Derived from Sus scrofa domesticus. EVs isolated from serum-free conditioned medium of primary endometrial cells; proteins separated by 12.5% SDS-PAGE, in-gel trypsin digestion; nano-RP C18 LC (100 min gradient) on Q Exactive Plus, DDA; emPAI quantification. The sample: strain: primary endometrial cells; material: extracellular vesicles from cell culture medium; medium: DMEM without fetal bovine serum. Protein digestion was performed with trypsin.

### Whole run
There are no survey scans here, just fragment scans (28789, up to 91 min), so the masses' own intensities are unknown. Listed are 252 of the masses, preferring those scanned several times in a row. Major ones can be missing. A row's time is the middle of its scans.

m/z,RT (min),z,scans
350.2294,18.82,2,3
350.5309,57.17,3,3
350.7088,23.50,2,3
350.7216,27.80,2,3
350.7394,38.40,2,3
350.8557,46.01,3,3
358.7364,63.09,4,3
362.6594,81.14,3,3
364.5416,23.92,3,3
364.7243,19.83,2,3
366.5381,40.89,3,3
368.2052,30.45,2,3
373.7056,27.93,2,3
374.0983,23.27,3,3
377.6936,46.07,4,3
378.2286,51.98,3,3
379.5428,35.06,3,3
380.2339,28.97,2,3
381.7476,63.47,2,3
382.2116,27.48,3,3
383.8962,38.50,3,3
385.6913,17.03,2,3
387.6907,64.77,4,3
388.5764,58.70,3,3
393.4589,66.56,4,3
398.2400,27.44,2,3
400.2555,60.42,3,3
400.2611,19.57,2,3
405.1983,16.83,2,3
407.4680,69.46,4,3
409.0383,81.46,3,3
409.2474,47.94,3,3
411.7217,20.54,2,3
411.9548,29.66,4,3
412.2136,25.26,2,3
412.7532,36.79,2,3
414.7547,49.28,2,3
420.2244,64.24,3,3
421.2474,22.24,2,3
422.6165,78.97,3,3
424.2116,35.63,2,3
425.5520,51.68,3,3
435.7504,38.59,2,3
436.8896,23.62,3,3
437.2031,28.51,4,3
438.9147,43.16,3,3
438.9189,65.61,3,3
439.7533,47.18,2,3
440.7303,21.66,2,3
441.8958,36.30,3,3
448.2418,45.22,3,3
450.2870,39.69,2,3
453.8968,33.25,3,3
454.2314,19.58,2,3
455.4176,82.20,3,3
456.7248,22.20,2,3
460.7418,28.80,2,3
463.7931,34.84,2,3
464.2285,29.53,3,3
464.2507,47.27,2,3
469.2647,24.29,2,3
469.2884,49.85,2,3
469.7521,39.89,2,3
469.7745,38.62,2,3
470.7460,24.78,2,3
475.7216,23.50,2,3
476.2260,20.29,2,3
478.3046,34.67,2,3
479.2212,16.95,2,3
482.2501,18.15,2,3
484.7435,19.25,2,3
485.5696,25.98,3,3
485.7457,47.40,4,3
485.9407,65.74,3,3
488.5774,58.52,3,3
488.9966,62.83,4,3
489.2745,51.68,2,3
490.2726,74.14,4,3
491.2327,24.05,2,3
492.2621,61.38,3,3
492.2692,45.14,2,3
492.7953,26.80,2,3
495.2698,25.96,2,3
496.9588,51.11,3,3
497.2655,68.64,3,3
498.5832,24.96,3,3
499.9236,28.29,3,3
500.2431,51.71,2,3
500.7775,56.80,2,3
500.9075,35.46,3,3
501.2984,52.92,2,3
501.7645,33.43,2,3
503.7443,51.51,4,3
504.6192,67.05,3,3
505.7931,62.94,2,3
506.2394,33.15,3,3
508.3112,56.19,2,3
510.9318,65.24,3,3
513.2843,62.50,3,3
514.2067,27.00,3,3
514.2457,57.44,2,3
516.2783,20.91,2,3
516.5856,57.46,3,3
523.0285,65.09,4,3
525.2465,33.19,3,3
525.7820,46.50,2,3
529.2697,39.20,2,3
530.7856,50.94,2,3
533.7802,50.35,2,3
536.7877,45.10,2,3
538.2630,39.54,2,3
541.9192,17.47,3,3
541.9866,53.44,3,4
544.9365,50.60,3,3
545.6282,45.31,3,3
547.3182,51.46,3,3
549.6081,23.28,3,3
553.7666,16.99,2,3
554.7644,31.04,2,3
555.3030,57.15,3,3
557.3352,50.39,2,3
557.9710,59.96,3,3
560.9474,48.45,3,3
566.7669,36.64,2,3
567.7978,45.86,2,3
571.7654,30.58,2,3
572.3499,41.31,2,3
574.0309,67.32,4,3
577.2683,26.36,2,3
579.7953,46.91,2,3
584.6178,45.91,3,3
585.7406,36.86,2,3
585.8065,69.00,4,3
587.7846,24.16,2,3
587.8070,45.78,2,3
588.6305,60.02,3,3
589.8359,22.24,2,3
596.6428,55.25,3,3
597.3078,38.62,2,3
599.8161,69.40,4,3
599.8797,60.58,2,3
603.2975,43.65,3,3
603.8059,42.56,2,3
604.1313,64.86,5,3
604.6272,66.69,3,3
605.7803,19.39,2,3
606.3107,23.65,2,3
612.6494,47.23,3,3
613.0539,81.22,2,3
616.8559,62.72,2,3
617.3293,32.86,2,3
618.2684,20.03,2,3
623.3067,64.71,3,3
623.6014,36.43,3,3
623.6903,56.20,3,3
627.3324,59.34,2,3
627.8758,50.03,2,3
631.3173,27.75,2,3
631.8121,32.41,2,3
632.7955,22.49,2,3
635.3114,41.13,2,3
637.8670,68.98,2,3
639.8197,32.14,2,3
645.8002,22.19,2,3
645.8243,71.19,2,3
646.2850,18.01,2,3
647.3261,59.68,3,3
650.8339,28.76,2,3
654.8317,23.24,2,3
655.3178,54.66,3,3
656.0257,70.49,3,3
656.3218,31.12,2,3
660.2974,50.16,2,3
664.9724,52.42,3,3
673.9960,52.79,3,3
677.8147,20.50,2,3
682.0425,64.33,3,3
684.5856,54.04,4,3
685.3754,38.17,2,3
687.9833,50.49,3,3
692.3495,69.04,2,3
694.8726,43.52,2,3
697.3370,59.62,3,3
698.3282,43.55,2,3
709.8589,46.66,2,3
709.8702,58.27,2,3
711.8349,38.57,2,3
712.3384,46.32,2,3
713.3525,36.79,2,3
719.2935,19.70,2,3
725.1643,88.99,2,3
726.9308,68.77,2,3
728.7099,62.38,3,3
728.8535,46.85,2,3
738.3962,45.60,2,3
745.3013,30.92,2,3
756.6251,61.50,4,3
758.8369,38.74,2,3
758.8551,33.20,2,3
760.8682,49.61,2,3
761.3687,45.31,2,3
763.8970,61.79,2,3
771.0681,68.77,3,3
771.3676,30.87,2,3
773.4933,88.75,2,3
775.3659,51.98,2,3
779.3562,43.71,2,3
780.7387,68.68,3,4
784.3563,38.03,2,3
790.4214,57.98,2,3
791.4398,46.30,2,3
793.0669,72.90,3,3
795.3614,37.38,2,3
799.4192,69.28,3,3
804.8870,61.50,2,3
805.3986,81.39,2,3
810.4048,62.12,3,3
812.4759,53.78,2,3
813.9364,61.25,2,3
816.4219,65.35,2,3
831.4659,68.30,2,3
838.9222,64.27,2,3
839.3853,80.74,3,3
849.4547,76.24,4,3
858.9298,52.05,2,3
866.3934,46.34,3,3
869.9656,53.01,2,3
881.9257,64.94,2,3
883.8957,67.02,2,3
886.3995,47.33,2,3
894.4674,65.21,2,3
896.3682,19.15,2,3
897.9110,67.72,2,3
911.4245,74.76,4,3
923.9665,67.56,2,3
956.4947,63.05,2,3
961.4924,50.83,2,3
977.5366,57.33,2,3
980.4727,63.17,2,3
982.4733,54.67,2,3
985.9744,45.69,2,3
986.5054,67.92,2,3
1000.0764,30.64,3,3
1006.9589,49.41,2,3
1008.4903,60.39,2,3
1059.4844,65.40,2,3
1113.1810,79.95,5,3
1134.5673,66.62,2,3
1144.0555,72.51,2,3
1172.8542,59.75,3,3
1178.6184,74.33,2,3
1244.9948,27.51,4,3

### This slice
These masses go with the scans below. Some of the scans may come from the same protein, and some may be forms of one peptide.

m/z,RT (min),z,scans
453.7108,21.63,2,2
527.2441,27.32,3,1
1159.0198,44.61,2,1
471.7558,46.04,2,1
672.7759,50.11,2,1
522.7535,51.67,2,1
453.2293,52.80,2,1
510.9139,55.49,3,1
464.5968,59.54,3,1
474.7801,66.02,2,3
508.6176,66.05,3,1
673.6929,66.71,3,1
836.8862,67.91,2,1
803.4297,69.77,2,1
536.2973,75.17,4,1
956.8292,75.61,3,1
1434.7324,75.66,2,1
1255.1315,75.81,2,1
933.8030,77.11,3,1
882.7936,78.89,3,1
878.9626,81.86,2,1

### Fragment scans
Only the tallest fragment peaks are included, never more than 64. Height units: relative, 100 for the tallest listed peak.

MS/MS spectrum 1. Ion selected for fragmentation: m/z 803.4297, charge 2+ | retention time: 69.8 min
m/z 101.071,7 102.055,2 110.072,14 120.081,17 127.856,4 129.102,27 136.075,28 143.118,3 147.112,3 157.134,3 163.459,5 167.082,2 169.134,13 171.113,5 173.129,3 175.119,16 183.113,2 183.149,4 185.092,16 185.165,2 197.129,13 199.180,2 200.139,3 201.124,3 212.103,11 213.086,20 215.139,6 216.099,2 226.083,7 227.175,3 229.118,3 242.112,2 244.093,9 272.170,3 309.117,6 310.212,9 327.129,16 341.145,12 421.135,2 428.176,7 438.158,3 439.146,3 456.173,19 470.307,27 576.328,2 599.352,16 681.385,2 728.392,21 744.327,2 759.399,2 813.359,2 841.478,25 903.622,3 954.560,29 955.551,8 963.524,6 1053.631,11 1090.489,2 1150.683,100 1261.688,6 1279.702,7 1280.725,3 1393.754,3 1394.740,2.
Interpretation: DPNEPVLLEEPVVR [0.99]
Fragment matches: 175.119 -> y1 | 470.307 -> y4 | 599.352 -> y5 | 728.392 -> y6 | 841.478 -> y7 | 954.560 -> y8 | 1053.631 -> y9 | 1150.683 -> y10 | 1393.754 -> y12 | 213.086 -> b2 | 327.129 -> b3 | 456.173 -> b4 | 309.117 -> b3-H2O | 438.158 -> b4-H2O | 439.146 -> b4-NH3 | 185.092 -> a2 | 428.176 -> a4 | 169.134 -> internal-PV-CO | 197.129 -> internal-PV | 199.180 -> internal-LL-CO | 212.103 -> internal-PN | 216.099 -> internal-NE-CO | 226.083 -> internal-NE-H2O | 227.175 -> internal-LL | 244.093 -> internal-NE | 310.212 -> internal-PVL | 341.145 -> internal-PNE | 681.385 -> internal-PVLLEE | 102.055 -> imm(E)

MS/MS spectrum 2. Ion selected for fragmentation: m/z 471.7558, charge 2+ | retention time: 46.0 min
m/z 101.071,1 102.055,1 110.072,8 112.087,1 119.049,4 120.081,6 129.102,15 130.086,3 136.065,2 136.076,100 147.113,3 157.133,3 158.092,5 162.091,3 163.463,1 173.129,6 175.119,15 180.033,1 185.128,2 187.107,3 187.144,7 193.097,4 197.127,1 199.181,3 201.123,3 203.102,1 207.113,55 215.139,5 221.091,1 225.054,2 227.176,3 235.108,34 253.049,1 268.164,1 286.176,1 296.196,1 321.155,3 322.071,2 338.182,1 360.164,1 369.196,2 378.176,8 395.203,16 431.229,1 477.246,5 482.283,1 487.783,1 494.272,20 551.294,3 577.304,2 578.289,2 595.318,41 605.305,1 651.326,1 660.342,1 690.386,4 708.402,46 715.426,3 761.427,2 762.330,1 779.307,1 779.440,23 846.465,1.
Interpretation: YALTVGYR [0.99]
Fragment matches: 175.119 -> y1 | 338.182 -> y2 | 395.203 -> y3 | 494.272 -> y4 | 595.318 -> y5 | 708.402 -> y6 | 779.440 -> y7 | 235.108 -> b2 | 158.092 -> y1-NH3 | 321.155 -> y2-NH3 | 378.176 -> y3-NH3 | 477.246 -> y4-NH3 | 577.304 -> y5-H2O | 578.289 -> y5-NH3 | 690.386 -> y6-H2O | 761.427 -> y7-H2O | 431.229 -> b4-H2O | 207.113 -> a2 | 157.133 -> internal-AL-CO | 173.129 -> internal-TV-CO | 185.128 -> internal-AL | 187.144 -> internal-LT-CO | 193.097 -> internal-GY-CO | 197.127 -> internal-LT-H2O | 201.123 -> internal-TV | 215.139 -> internal-LT | 221.091 -> internal-GY | 268.164 -> internal-ALT-H2O | 286.176 -> internal-ALT | 112.087 -> imm(R-NH3) | 136.076 -> imm(Y)

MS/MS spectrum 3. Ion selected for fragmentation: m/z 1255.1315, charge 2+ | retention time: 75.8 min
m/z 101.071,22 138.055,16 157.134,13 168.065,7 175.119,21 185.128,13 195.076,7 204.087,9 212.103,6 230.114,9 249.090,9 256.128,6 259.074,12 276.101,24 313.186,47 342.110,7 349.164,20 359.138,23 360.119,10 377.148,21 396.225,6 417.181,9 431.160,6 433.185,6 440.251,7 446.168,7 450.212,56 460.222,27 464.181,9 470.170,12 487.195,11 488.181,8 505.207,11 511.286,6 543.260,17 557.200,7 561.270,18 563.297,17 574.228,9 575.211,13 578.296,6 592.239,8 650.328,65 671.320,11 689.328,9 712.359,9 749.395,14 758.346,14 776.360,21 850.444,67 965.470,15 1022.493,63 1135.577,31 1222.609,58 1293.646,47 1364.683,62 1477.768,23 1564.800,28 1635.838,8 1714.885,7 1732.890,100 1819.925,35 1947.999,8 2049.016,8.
Interpretation: AIQM[+15.9949]TQSPASLAASLGDTVSITC[+71.0371]R isolated at M+1 [0.90]
Fragment matches: 175.119 -> y1 | 349.164 -> y2 | 450.212 -> y3 | 563.297 -> y4 | 650.328 -> y5 | 749.395 -> y6 | 850.444 -> y7 | 965.470 -> y8 | 1022.493 -> y9 | 1135.577 -> y10 | 1222.609 -> y11 | 1293.646 -> y12 | 1364.683 -> y13 | 1477.768 -> y14 | 1564.800 -> y15 | 1635.838 -> y16 | 1732.890 -> y17 | 1819.925 -> y18 | 2049.016 -> y20 | 185.128 -> b2 | 313.186 -> b3 | 460.222 -> b4 | 561.270 -> b5 | 689.328 -> b6 | 776.360 -> b7 | 433.185 -> y3-NH3 | 1714.885 -> y17-H2O | 396.225 -> b4-CH4SO | 543.260 -> b5-H2O | 671.320 -> b6-H2O | 712.359 -> b7-CH4SO | 758.346 -> b7-H2O | 157.134 -> a2 | 212.103 -> internal-TQ-H2O | 230.114 -> internal-TQ | 249.090 -> internal-M[+15.9949]T | 256.128 -> internal-SPA | 276.101 -> internal-QM[+15.9949] | 359.138 -> internal-QM[+15.9949]T-H2O | 377.148 -> internal-QM[+15.9949]T | 440.251 -> internal-PASLA | 464.181 -> internal-M[+15.9949]TQS | 505.207 -> internal-QM[+15.9949]TQ | 511.286 -> internal-PASLAA | 101.071 -> imm(Q)

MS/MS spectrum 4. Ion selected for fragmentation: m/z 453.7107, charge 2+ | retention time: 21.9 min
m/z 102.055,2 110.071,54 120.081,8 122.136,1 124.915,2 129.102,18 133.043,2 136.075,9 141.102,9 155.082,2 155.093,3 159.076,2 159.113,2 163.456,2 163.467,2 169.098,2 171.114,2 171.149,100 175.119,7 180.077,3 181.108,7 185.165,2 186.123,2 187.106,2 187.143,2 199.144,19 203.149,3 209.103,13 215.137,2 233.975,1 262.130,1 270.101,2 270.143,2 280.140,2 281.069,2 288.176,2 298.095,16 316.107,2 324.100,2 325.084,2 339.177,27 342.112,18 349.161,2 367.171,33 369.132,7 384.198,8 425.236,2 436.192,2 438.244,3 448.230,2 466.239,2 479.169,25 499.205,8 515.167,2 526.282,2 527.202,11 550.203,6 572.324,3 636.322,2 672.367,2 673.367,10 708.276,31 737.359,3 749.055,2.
Interpretation: unknown

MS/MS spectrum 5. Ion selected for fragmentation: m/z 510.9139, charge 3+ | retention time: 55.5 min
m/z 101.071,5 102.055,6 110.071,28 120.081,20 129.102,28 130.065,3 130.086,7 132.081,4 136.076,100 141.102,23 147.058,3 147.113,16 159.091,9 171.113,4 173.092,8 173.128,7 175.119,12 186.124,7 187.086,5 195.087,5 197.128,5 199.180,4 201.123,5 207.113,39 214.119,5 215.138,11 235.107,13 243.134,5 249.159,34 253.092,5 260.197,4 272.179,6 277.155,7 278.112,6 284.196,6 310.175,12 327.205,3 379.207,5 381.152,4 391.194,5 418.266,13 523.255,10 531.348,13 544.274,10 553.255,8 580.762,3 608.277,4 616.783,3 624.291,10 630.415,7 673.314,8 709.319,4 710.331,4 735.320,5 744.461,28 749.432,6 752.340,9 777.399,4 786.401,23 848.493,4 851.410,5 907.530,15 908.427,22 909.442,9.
Interpretation: LWADHGVQAC[+71.0371]FGR [0.90]
Fragment matches: 175.119 -> y1 | 379.207 -> y3 | 553.255 -> y4 | 624.291 -> y5 | 752.340 -> y6 | 851.410 -> y7 | 908.427 -> y8 | 523.255 -> y9++ | 580.762 -> y10++ | 709.319 -> y12++ | 735.320 -> y6-NH3 | 272.179 -> a2 | 381.152 -> internal-ADHG | 101.071 -> imm(Q) | 110.071 -> imm(H) | 120.081 -> imm(F) | 159.091 -> imm(W)
Probably mixed in: IYNVIGTIK (2+, m/z 510.81): 147.113 -> y1 | 260.197 -> y2 | 277.155 -> b2 | 391.194 -> b3 | 418.266 -> y4 | 531.348 -> y5 | 630.415 -> y6 | 744.461 -> y7

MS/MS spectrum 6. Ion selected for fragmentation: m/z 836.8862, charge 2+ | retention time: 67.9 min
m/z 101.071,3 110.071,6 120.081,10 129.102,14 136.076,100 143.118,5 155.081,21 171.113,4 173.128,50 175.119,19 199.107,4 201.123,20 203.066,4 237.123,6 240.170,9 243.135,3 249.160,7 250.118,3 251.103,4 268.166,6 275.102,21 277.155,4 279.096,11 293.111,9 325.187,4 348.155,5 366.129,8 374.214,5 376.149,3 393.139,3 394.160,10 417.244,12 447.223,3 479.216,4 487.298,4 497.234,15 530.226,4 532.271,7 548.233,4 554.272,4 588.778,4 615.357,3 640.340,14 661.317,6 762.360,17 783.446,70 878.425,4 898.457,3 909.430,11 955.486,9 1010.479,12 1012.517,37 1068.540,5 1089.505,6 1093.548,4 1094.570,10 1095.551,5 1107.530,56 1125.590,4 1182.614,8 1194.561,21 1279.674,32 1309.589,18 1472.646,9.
Interpretation: SLYDSPTFTEDLER [0.99]
Fragment matches: 175.119 -> y1 | 417.244 -> y3 | 532.271 -> y4 | 661.317 -> y5 | 762.360 -> y6 | 909.430 -> y7 | 1010.479 -> y8 | 1107.530 -> y9 | 554.272 -> y9++ | 1194.561 -> y10 | 1309.589 -> y11 | 1472.646 -> y12 | 201.123 -> b2 | 479.216 -> b4 | 497.234 -> y8-NH3++ | 588.778 -> y10-H2O++ | 548.233 -> b5-H2O | 173.128 -> a2 | 171.113 -> internal-PT-CO | 199.107 -> internal-PT | 203.066 -> internal-DS | 243.135 -> internal-LE | 249.160 -> internal-LY-CO | 251.103 -> internal-YD-CO | 277.155 -> internal-LY | 279.096 -> internal-YD | 366.129 -> internal-YDS | 447.223 -> internal-PTFT | 120.081 -> imm(F) | 136.076 -> imm(Y)

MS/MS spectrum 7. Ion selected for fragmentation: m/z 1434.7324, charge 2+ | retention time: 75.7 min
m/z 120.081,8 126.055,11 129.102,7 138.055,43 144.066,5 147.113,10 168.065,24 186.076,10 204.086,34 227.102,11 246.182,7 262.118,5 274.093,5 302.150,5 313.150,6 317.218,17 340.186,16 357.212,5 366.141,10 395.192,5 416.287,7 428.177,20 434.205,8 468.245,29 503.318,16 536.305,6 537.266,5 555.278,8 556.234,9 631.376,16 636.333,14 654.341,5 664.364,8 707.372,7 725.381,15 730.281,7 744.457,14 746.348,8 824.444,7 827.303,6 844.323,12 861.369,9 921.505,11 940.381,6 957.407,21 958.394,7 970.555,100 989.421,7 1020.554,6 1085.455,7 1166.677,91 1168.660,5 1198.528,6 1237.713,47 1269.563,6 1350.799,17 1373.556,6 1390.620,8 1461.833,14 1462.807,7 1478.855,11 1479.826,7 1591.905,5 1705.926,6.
Interpretation: ATFNPSQDQC[+71.0371]NIQLAPVPEIQSVAVK [0.90]
Fragment matches: 147.113 -> y1 | 246.182 -> y2 | 317.218 -> y3 | 416.287 -> y4 | 503.318 -> y5 | 631.376 -> y6 | 744.457 -> y7 | 970.555 -> y9 | 1166.677 -> y11 | 1237.713 -> y12 | 1350.799 -> y13 | 1478.855 -> y14 | 434.205 -> b4 | 746.348 -> b7 | 861.369 -> b8 | 129.102 -> y1-H2O | 1461.833 -> y14-NH3 | 302.150 -> b3-H2O | 227.102 -> internal-PE | 262.118 -> internal-FN | 313.150 -> internal-PSQ | 340.186 -> internal-PEI | 357.212 -> internal-SVAV | 428.177 -> internal-PSQD | 468.245 -> internal-PEIQ | 536.305 -> internal-PVPEI | 555.278 -> internal-PEIQS | 556.234 -> internal-PSQDQ | 654.341 -> internal-PEIQSV | 664.364 -> internal-PVPEIQ | 730.281 -> internal-PSQDQC[+71.0371] | 120.081 -> imm(F)

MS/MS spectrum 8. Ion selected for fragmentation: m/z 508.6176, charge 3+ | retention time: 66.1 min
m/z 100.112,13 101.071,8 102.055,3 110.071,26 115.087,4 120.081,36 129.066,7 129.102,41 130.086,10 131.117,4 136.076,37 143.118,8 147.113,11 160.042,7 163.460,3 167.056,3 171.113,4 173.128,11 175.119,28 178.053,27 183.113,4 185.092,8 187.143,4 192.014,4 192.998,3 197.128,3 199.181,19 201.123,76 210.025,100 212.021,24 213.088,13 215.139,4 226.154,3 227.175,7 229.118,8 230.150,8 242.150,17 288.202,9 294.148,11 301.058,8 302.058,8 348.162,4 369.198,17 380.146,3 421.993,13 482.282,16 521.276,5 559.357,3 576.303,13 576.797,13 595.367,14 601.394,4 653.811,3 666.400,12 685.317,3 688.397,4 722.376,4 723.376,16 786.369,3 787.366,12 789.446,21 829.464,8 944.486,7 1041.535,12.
Interpretation: AGLLQPDYALLGHR [0.99]
Fragment matches: 175.119 -> y1 | 369.198 -> y3 | 482.282 -> y4 | 595.367 -> y5 | 666.400 -> y6 | 829.464 -> y7 | 944.486 -> y8 | 1041.535 -> y9 | 521.276 -> y9++ | 129.066 -> b2 | 242.150 -> b3 | 576.303 -> y10-H2O++ | 576.797 -> y10-NH3++ | 101.071 -> a2 | 110.071 -> imm(H) | 136.076 -> imm(Y)

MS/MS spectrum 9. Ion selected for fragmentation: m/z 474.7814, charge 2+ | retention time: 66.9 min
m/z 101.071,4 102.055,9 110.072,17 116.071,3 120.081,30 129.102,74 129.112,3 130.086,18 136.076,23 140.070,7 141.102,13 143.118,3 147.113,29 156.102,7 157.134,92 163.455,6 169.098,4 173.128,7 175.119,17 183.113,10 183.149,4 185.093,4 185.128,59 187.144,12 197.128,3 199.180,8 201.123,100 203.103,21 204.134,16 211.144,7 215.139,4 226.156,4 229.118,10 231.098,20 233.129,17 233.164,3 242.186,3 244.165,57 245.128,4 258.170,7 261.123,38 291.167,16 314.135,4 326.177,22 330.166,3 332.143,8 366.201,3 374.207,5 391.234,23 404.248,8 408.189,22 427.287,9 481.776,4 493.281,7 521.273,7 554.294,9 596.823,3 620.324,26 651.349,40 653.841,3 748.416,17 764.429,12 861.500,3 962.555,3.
Interpretation: AILPYFPK [0.99]
Fragment matches: 147.113 -> y1 | 244.165 -> y2 | 391.234 -> y3 | 554.294 -> y4 | 651.349 -> y5 | 326.177 -> y5++ | 764.429 -> y6 | 185.128 -> b2 | 129.102 -> y1-H2O | 130.086 -> y1-NH3 | 226.156 -> y2-H2O | 374.207 -> y3-NH3 | 157.134 -> a2 | 183.149 -> internal-LP-CO | 211.144 -> internal-LP | 233.129 -> internal-PY-CO | 245.128 -> internal-FP | 261.123 -> internal-PY | 408.189 -> internal-PYF | 521.273 -> internal-LPYF | 120.081 -> imm(F) | 136.076 -> imm(Y)
Probably mixed in: DLTETLKSELSGK (3+, m/z 474.26): 204.134 -> y2 | 229.118 -> b2 | 291.167 -> y3 | 330.166 -> b3 | 404.248 -> y4 | 620.324 -> y6 | 748.416 -> y7 | 861.500 -> y8 | 962.555 -> y9

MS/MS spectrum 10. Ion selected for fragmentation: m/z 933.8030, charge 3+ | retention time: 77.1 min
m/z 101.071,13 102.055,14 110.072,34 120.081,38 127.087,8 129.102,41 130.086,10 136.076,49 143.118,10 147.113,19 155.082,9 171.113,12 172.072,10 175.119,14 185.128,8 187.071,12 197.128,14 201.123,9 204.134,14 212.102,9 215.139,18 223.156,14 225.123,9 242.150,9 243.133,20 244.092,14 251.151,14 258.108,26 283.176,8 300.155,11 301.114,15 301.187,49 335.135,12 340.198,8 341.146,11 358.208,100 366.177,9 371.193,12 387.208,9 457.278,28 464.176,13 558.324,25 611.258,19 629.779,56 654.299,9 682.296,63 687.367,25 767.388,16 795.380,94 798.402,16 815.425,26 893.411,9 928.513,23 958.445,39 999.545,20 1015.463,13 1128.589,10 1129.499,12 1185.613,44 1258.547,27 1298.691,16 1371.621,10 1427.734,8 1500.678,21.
Interpretation: HIDC[+71.0371]AAIYGNELEIGEALQETVGPGK isolated at M+1 [0.90]
Fragment matches: 147.113 -> y1 | 204.134 -> y2 | 301.187 -> y3 | 358.208 -> y4 | 457.278 -> y5 | 558.324 -> y6 | 687.367 -> y7 | 815.425 -> y8 | 928.513 -> y9 | 999.545 -> y10 | 1128.589 -> y11 | 1185.613 -> y12 | 1298.691 -> y13 | 1427.734 -> y14 | 251.151 -> b2 | 366.177 -> b3 | 611.258 -> b5 | 682.296 -> b6 | 795.380 -> b7 | 958.445 -> b8 | 1015.463 -> b9 | 1129.499 -> b10 | 1258.547 -> b11 | 629.779 -> b11++ | 1500.678 -> b13 | 129.102 -> y1-H2O | 130.086 -> y1-NH3 | 283.176 -> y3-H2O | 340.198 -> y4-H2O | 798.402 -> y8-NH3 | 223.156 -> a2 | 654.299 -> a6 | 767.388 -> a7 | 127.087 -> internal-GP-CO | 143.118 -> internal-IG-CO | 155.082 -> internal-GP | 171.113 -> internal-IG | 172.072 -> internal-GN | 185.128 -> internal-AI | 187.071 -> internal-GE | 201.123 -> internal-TV | 212.102 -> internal-GPG | 215.139 -> internal-EL-CO | 225.123 -> internal-EL-H2O | 242.150 -> internal-LQ | 243.133 -> internal-EL | 244.092 -> internal-NE | 258.108 -> internal-QE | 300.155 -> internal-EIG | 301.114 -> internal-GNE | 335.135 -> internal-YGN | 371.193 -> internal-LQE | 464.176 -> internal-YGNE | 101.071 -> imm(Q) | 102.055 -> imm(E) | 110.072 -> imm(H) | 136.076 -> imm(Y)

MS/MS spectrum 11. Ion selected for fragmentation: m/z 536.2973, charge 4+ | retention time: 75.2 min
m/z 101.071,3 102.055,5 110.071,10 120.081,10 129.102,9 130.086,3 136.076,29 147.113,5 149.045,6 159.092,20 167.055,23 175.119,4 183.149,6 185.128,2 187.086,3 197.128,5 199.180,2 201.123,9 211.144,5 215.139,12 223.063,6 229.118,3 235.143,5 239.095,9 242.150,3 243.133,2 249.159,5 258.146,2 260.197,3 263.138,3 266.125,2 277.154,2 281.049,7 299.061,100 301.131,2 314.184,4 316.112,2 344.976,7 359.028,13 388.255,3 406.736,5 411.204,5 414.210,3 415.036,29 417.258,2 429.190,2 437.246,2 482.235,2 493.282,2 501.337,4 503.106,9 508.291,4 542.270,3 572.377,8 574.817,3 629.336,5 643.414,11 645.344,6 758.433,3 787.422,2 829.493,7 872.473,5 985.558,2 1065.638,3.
Interpretation: LYHQLEPLYLNLHAYVR [0.90]
Fragment matches: 175.119 -> y1 | 437.246 -> y3 | 508.291 -> y4 | 645.344 -> y5 | 758.433 -> y6 | 872.473 -> y7 | 985.558 -> y8 | 493.282 -> y8++ | 574.817 -> y9++ | 277.154 -> b2 | 414.210 -> b3 | 542.270 -> b4 | 249.159 -> a2 | 101.071 -> imm(Q) | 102.055 -> imm(E) | 110.071 -> imm(H) | 136.076 -> imm(Y)

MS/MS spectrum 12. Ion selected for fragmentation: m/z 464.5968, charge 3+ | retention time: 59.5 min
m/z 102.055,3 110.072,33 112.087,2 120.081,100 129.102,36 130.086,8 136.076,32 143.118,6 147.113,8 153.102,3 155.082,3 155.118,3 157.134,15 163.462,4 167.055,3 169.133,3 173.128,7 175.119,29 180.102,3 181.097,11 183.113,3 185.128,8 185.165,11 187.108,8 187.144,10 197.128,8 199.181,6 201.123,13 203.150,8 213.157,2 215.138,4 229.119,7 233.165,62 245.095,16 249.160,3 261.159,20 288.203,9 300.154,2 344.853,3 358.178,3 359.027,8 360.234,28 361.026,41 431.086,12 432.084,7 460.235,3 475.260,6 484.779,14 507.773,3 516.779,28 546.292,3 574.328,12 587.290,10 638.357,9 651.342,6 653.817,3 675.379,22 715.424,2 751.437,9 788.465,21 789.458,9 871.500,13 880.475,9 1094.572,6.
Interpretation: FIVPM(ox)LTVDGKR [0.99]
Fragment matches: 175.119 -> y1 | 475.260 -> y4 | 574.328 -> y5 | 675.379 -> y6 | 788.465 -> y7 | 516.779 -> y9++ | 344.853 -> y9+++ | 261.159 -> b2 | 360.234 -> b3 | 871.500 -> y8-CH4SO | 484.779 -> y9-CH4SO++ | 507.773 -> y9-H2O++ | 233.165 -> a2 | 169.133 -> internal-VP-CO | 173.128 -> internal-TV-CO | 183.113 -> internal-TV-H2O | 185.165 -> internal-IV-CO | 187.144 -> internal-LT-CO | 197.128 -> internal-VP | 201.123 -> internal-TV | 213.157 -> internal-IV | 215.138 -> internal-LT | 245.095 -> internal-PM(ox) | 358.178 -> internal-PM(ox)L | 112.087 -> imm(R-NH3) | 120.081 -> imm(F)

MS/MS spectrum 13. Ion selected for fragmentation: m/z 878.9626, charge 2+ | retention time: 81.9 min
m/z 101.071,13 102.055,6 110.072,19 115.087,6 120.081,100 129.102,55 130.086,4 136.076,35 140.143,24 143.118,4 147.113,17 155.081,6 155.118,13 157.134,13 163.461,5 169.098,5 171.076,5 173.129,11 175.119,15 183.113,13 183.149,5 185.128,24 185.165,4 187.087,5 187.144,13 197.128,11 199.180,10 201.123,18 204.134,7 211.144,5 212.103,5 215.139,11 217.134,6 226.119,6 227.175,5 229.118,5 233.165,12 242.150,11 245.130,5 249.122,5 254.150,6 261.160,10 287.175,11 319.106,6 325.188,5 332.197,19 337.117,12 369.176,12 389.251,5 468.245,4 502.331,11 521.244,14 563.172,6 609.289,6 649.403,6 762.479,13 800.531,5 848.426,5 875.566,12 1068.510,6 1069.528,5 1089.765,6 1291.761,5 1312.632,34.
Interpretation: IAFLPFGYLVDQW(diox)R [0.85]
Fragment matches: 175.119 -> y1 | 521.244 -> y3 | 848.426 -> y6 | 1068.510 -> y8 | 1312.632 -> y10 | 185.128 -> b2 | 332.197 -> b3 | 157.134 -> a2 | 101.071 -> imm(Q) | 120.081 -> imm(F) | 136.076 -> imm(Y)

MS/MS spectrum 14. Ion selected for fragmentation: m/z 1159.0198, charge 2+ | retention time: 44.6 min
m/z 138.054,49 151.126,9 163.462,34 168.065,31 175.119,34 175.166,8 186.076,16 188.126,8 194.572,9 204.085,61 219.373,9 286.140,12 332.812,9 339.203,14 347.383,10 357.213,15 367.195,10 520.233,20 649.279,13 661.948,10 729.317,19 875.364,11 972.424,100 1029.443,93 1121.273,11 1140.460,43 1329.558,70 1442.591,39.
Interpretation: EVGVTNM(ox)QLGDQGPPEETEDR [0.90]
Fragment matches: 175.119 -> y1 | 520.233 -> y4 | 649.279 -> y5 | 875.364 -> y7 | 972.424 -> y8 | 1029.443 -> y9 | 1329.558 -> y12 | 286.140 -> b3 | 1140.460 -> y10-NH3 | 367.195 -> b4-H2O | 729.317 -> b7-H2O | 357.213 -> internal-VGVT

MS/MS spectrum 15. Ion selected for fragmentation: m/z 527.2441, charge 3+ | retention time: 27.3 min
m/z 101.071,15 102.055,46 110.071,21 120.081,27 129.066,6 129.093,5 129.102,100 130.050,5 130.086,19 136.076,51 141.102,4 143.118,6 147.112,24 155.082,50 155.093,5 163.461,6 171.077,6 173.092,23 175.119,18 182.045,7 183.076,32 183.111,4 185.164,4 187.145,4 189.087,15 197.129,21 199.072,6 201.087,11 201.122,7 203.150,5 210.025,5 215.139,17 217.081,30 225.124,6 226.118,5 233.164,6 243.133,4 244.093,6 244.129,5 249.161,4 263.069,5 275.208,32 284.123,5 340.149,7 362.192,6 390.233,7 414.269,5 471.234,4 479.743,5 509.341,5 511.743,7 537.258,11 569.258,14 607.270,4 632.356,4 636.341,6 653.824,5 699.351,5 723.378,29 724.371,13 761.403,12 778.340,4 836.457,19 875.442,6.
Interpretation: EAELDM(ox)NEELDKK [0.99]
Fragment matches: 147.112 -> y1 | 275.208 -> y2 | 390.233 -> y3 | 632.356 -> y5 | 761.403 -> y6 | 875.442 -> y7 | 511.743 -> y8++ | 569.258 -> y9++ | 201.087 -> b2 | 129.102 -> y1-H2O | 130.086 -> y1-NH3 | 479.743 -> y8-CH4SO++ | 537.258 -> y9-CH4SO++ | 183.076 -> b2-H2O | 102.055 -> a1 | 173.092 -> a2

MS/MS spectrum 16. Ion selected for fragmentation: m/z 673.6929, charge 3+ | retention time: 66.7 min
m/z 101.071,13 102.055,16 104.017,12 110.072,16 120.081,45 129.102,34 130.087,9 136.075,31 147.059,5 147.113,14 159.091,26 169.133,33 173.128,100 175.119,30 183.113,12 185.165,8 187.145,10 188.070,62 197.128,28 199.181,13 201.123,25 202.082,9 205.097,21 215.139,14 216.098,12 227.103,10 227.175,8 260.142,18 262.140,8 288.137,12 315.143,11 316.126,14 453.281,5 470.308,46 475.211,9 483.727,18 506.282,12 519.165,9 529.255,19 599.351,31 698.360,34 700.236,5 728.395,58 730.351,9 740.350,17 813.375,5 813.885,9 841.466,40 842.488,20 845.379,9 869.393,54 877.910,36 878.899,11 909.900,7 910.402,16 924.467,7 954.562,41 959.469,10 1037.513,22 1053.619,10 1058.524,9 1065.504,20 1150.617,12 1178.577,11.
Against scan 1, the neutral mass is about 413.21 Da heavier. Recurring here: scan 1's y1, y4, y5, y6, y7, y8 and y9. Shifted by that mass: scan 1's b3 to 740.350 (b6 here), b4 to 869.393 (b7 here).
Interpretation: AWRDPNEPVLLEEPVVR [0.99]
Fragment matches: 175.119 -> y1 | 470.308 -> y4 | 599.351 -> y5 | 728.395 -> y6 | 841.466 -> y7 | 954.562 -> y8 | 1053.619 -> y9 | 529.255 -> b4 | 740.350 -> b6 | 869.393 -> b7 | 483.727 -> b8++ | 1065.504 -> b9 | 1178.577 -> b10 | 453.281 -> y4-NH3 | 475.211 -> b8-NH3++ | 1037.513 -> a9 | 102.055 -> imm(E) | 159.091 -> imm(W)

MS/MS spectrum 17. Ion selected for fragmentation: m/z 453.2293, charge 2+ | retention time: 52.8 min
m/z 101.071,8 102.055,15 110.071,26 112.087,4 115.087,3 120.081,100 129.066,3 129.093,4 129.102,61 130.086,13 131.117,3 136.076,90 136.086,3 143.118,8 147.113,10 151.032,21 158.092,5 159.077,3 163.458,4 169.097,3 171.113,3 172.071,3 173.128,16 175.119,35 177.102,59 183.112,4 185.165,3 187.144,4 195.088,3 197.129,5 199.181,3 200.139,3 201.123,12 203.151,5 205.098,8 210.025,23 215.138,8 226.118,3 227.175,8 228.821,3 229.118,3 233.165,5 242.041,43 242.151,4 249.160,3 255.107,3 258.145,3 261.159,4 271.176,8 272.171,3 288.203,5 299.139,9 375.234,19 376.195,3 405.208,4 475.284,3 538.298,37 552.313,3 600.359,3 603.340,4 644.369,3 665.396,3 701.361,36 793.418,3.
Interpretation: GFYYSLR [0.95]
Fragment matches: 175.119 -> y1 | 288.203 -> y2 | 375.234 -> y3 | 538.298 -> y4 | 701.361 -> y5 | 205.098 -> b2 | 158.092 -> y1-NH3 | 271.176 -> y2-NH3 | 177.102 -> a2 | 173.128 -> internal-SL-CO | 183.112 -> internal-SL-H2O | 201.123 -> internal-SL | 112.087 -> imm(R-NH3) | 120.081 -> imm(F) | 136.076 -> imm(Y)

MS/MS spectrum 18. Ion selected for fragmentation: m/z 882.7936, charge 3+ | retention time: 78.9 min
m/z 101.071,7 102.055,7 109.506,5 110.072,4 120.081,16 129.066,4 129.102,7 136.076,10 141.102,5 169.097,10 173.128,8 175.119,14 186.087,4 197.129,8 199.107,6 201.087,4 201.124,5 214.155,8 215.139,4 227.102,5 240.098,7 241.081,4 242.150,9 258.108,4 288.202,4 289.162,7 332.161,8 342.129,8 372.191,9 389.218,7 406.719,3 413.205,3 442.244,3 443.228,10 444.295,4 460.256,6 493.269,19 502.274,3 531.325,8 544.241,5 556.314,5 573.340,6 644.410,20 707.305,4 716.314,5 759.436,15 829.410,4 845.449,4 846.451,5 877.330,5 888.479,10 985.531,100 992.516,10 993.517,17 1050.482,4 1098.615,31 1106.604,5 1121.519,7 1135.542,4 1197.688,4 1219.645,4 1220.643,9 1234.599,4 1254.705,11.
Interpretation: QLFALSC[+71.0371]TAEEQGVLPEDLSGVIR [0.90]
Fragment matches: 175.119 -> y1 | 288.202 -> y2 | 444.295 -> y4 | 531.325 -> y5 | 644.410 -> y6 | 759.436 -> y7 | 888.479 -> y8 | 985.531 -> y9 | 493.269 -> y9++ | 1098.615 -> y10 | 1197.688 -> y11 | 1254.705 -> y12 | 242.150 -> b2 | 389.218 -> b3 | 460.256 -> b4 | 573.340 -> b5 | 1135.542 -> b10 | 372.191 -> b3-NH3 | 442.244 -> b4-H2O | 443.228 -> b4-NH3 | 556.314 -> b5-NH3 | 101.071 -> a1 | 214.155 -> a2 | 173.128 -> internal-LS-CO | 186.087 -> internal-QG | 199.107 -> internal-PE-CO | 201.087 -> internal-AE | 201.124 -> internal-LS | 227.102 -> internal-PE | 240.098 -> internal-EQ-H2O | 258.108 -> internal-EQ | 342.129 -> internal-PED | 102.055 -> imm(E) | 120.081 -> imm(F)

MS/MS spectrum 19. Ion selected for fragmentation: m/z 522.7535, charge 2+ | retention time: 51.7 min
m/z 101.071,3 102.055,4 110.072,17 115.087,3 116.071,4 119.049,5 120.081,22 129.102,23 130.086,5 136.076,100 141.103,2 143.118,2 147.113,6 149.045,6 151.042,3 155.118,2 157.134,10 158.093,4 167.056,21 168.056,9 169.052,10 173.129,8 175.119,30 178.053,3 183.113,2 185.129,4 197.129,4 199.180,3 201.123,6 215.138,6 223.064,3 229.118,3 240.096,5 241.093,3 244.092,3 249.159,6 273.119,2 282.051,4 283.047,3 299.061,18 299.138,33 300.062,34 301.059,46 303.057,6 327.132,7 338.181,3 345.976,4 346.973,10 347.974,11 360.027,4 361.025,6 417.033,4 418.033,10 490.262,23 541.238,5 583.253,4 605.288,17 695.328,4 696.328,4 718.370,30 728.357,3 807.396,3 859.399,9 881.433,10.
Interpretation: YYLDSLDR [0.85]
Fragment matches: 175.119 -> y1 | 490.262 -> y4 | 605.288 -> y5 | 718.370 -> y6 | 881.433 -> y7 | 327.132 -> b2 | 158.093 -> y1-NH3 | 273.119 -> y2-NH3 | 299.138 -> a2 | 136.076 -> imm(Y)

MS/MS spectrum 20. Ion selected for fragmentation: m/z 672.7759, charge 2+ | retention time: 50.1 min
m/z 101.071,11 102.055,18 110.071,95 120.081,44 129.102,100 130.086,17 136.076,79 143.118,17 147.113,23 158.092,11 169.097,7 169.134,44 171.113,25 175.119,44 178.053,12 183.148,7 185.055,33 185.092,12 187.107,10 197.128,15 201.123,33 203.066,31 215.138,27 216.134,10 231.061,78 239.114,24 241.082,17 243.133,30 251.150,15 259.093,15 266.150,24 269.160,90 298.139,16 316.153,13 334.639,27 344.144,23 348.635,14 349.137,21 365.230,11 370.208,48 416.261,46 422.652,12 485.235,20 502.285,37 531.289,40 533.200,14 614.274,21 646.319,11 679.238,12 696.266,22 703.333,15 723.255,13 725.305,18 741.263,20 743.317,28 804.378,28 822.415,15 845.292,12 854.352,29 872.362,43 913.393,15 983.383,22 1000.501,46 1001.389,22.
Interpretation: DDLEEEEDTHL [0.99]
Fragment matches: 269.160 -> y2 | 370.208 -> y3 | 485.235 -> y4 | 614.274 -> y5 | 743.317 -> y6 | 872.362 -> y7 | 231.061 -> b2 | 344.144 -> b3 | 251.150 -> y2-H2O | 725.305 -> y6-H2O | 854.352 -> y7-H2O | 203.066 -> a2 | 316.153 -> a3 | 102.055 -> imm(E) | 110.071 -> imm(H)

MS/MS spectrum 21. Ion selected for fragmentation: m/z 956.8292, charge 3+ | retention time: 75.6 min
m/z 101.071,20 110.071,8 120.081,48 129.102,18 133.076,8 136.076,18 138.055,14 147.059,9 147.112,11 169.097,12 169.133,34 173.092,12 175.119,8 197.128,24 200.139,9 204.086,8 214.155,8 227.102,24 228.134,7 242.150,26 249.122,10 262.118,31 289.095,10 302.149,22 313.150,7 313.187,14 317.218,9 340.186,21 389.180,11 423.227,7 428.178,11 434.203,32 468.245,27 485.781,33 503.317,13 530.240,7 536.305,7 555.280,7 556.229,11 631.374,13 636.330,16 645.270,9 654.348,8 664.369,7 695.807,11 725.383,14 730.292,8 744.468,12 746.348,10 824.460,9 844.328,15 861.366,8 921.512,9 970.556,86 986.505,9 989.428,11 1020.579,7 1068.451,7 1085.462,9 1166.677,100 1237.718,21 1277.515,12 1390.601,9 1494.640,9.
The same neutral mass as scan 7, in a different charge state and at about the same time. The peaks in common include scan 7's y1, y3, y5, y6, y7, y9, y11 and y12.
Interpretation: ATFNPSQDQC[+71.0371]NIQLAPVPEIQSVAVK [0.90]
Fragment matches: 147.112 -> y1 | 317.218 -> y3 | 503.317 -> y5 | 631.374 -> y6 | 744.468 -> y7 | 970.556 -> y9 | 485.781 -> y9++ | 1166.677 -> y11 | 1237.718 -> y12 | 173.092 -> b2 | 434.203 -> b4 | 746.348 -> b7 | 861.366 -> b8 | 989.428 -> b9 | 1277.515 -> b11 | 1390.601 -> b12 | 129.102 -> y1-H2O | 302.149 -> b3-H2O | 169.097 -> internal-AP | 169.133 -> internal-PV-CO | 197.128 -> internal-PV | 200.139 -> internal-NI-CO | 214.155 -> internal-IQ-CO | 227.102 -> internal-PE | 228.134 -> internal-NI | 242.150 -> internal-IQ | 249.122 -> internal-TF | 262.118 -> internal-FN | 289.095 -> internal-C[+71.0371]N | 313.150 -> internal-PSQ | 313.187 -> internal-QLA | 340.186 -> internal-PEI | 423.227 -> internal-PVPE | 428.178 -> internal-PSQD | 468.245 -> internal-PEIQ | 530.240 -> internal-QC[+71.0371]NI | 536.305 -> internal-PVPEI | 555.280 -> internal-PEIQS | 654.348 -> internal-PEIQSV | 664.369 -> internal-PVPEIQ | 101.071 -> imm(Q) | 120.081 -> imm(F)

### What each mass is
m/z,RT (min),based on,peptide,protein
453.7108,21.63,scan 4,no label,-
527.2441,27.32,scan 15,EAELDM(ox)NEELDKK,PAFAH1B1
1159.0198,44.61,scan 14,EVGVTNM(ox)QLGDQGPPEETEDR,PODXL
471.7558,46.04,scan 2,YALTVGYR,AKR1A1
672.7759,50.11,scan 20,DDLEEEEDTHL,PODXL
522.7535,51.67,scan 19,YYLDSLDR,a variant or close relative of GNAI2
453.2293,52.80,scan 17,GFYYSLR,Microfibril-associated glycoprotein 4 (A0A8D1B3P6)
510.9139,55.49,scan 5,LWADHGVQAC[+71.0371]FGR,GNAI2
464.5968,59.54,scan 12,FIVPM(ox)LTVDGKR,AKR1A1
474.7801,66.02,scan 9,AILPYFPK,ACE
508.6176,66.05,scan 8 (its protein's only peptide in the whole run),AGLLQPDYALLGHR,PGLYRP2 (rests on one peptide)
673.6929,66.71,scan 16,AWRDPNEPVLLEEPVVR,a variant or close relative of AKR1A1
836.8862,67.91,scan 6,SLYDSPTFTEDLER,ACE
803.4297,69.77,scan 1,DPNEPVLLEEPVVR,a variant or close relative of AKR1A1
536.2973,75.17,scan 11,LYHQLEPLYLNLHAYVR,ACE
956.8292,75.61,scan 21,ATFNPSQDQC[+71.0371]NIQLAPVPEIQSVAVK,PODXL
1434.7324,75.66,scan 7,ATFNPSQDQC[+71.0371]NIQLAPVPEIQSVAVK,PODXL
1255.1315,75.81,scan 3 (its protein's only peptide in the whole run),AIQM[+15.9949]TQSPASLAASLGDTVSITC[+71.0371]R isolated at M+1,Ig-like domain-containing protein (A0A4X1SRA0) (rests on one peptide)
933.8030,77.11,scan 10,HIDC[+71.0371]AAIYGNELEIGEALQETVGPGK isolated at M+1,AKR1A1
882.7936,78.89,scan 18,QLFALSC[+71.0371]TAEEQGVLPEDLSGVIR,GNAI2
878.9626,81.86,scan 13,IAFLPFGYLVDQW(diox)R,ACE

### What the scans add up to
- Scans 1, 2, 10, 12 and 16: 5 peptides of Aldo-keto reductase family 1 member A1 (AKR1A1, P50578) or of its close relatives.
- Scans 5, 18 and 19: 3 peptides of Guanine nucleotide-binding protein G(i) subunit alpha-2 (GNAI2, Q06AS6) or of its close relatives.
- Scans 6, 9, 11 and 13: 4 peptides of Angiotensin-converting enzyme (ACE, F1RRW5). These scans cover residues 233-263, 466-479 and 800-807 of its 1309 residues.
- Scans 7, 14, 20 and 21: 3 peptides of Podocalyxin (PODXL, A0A8D0XBD5). These scans cover residues 344-369, 395-415 and 506-516 of its 516 residues.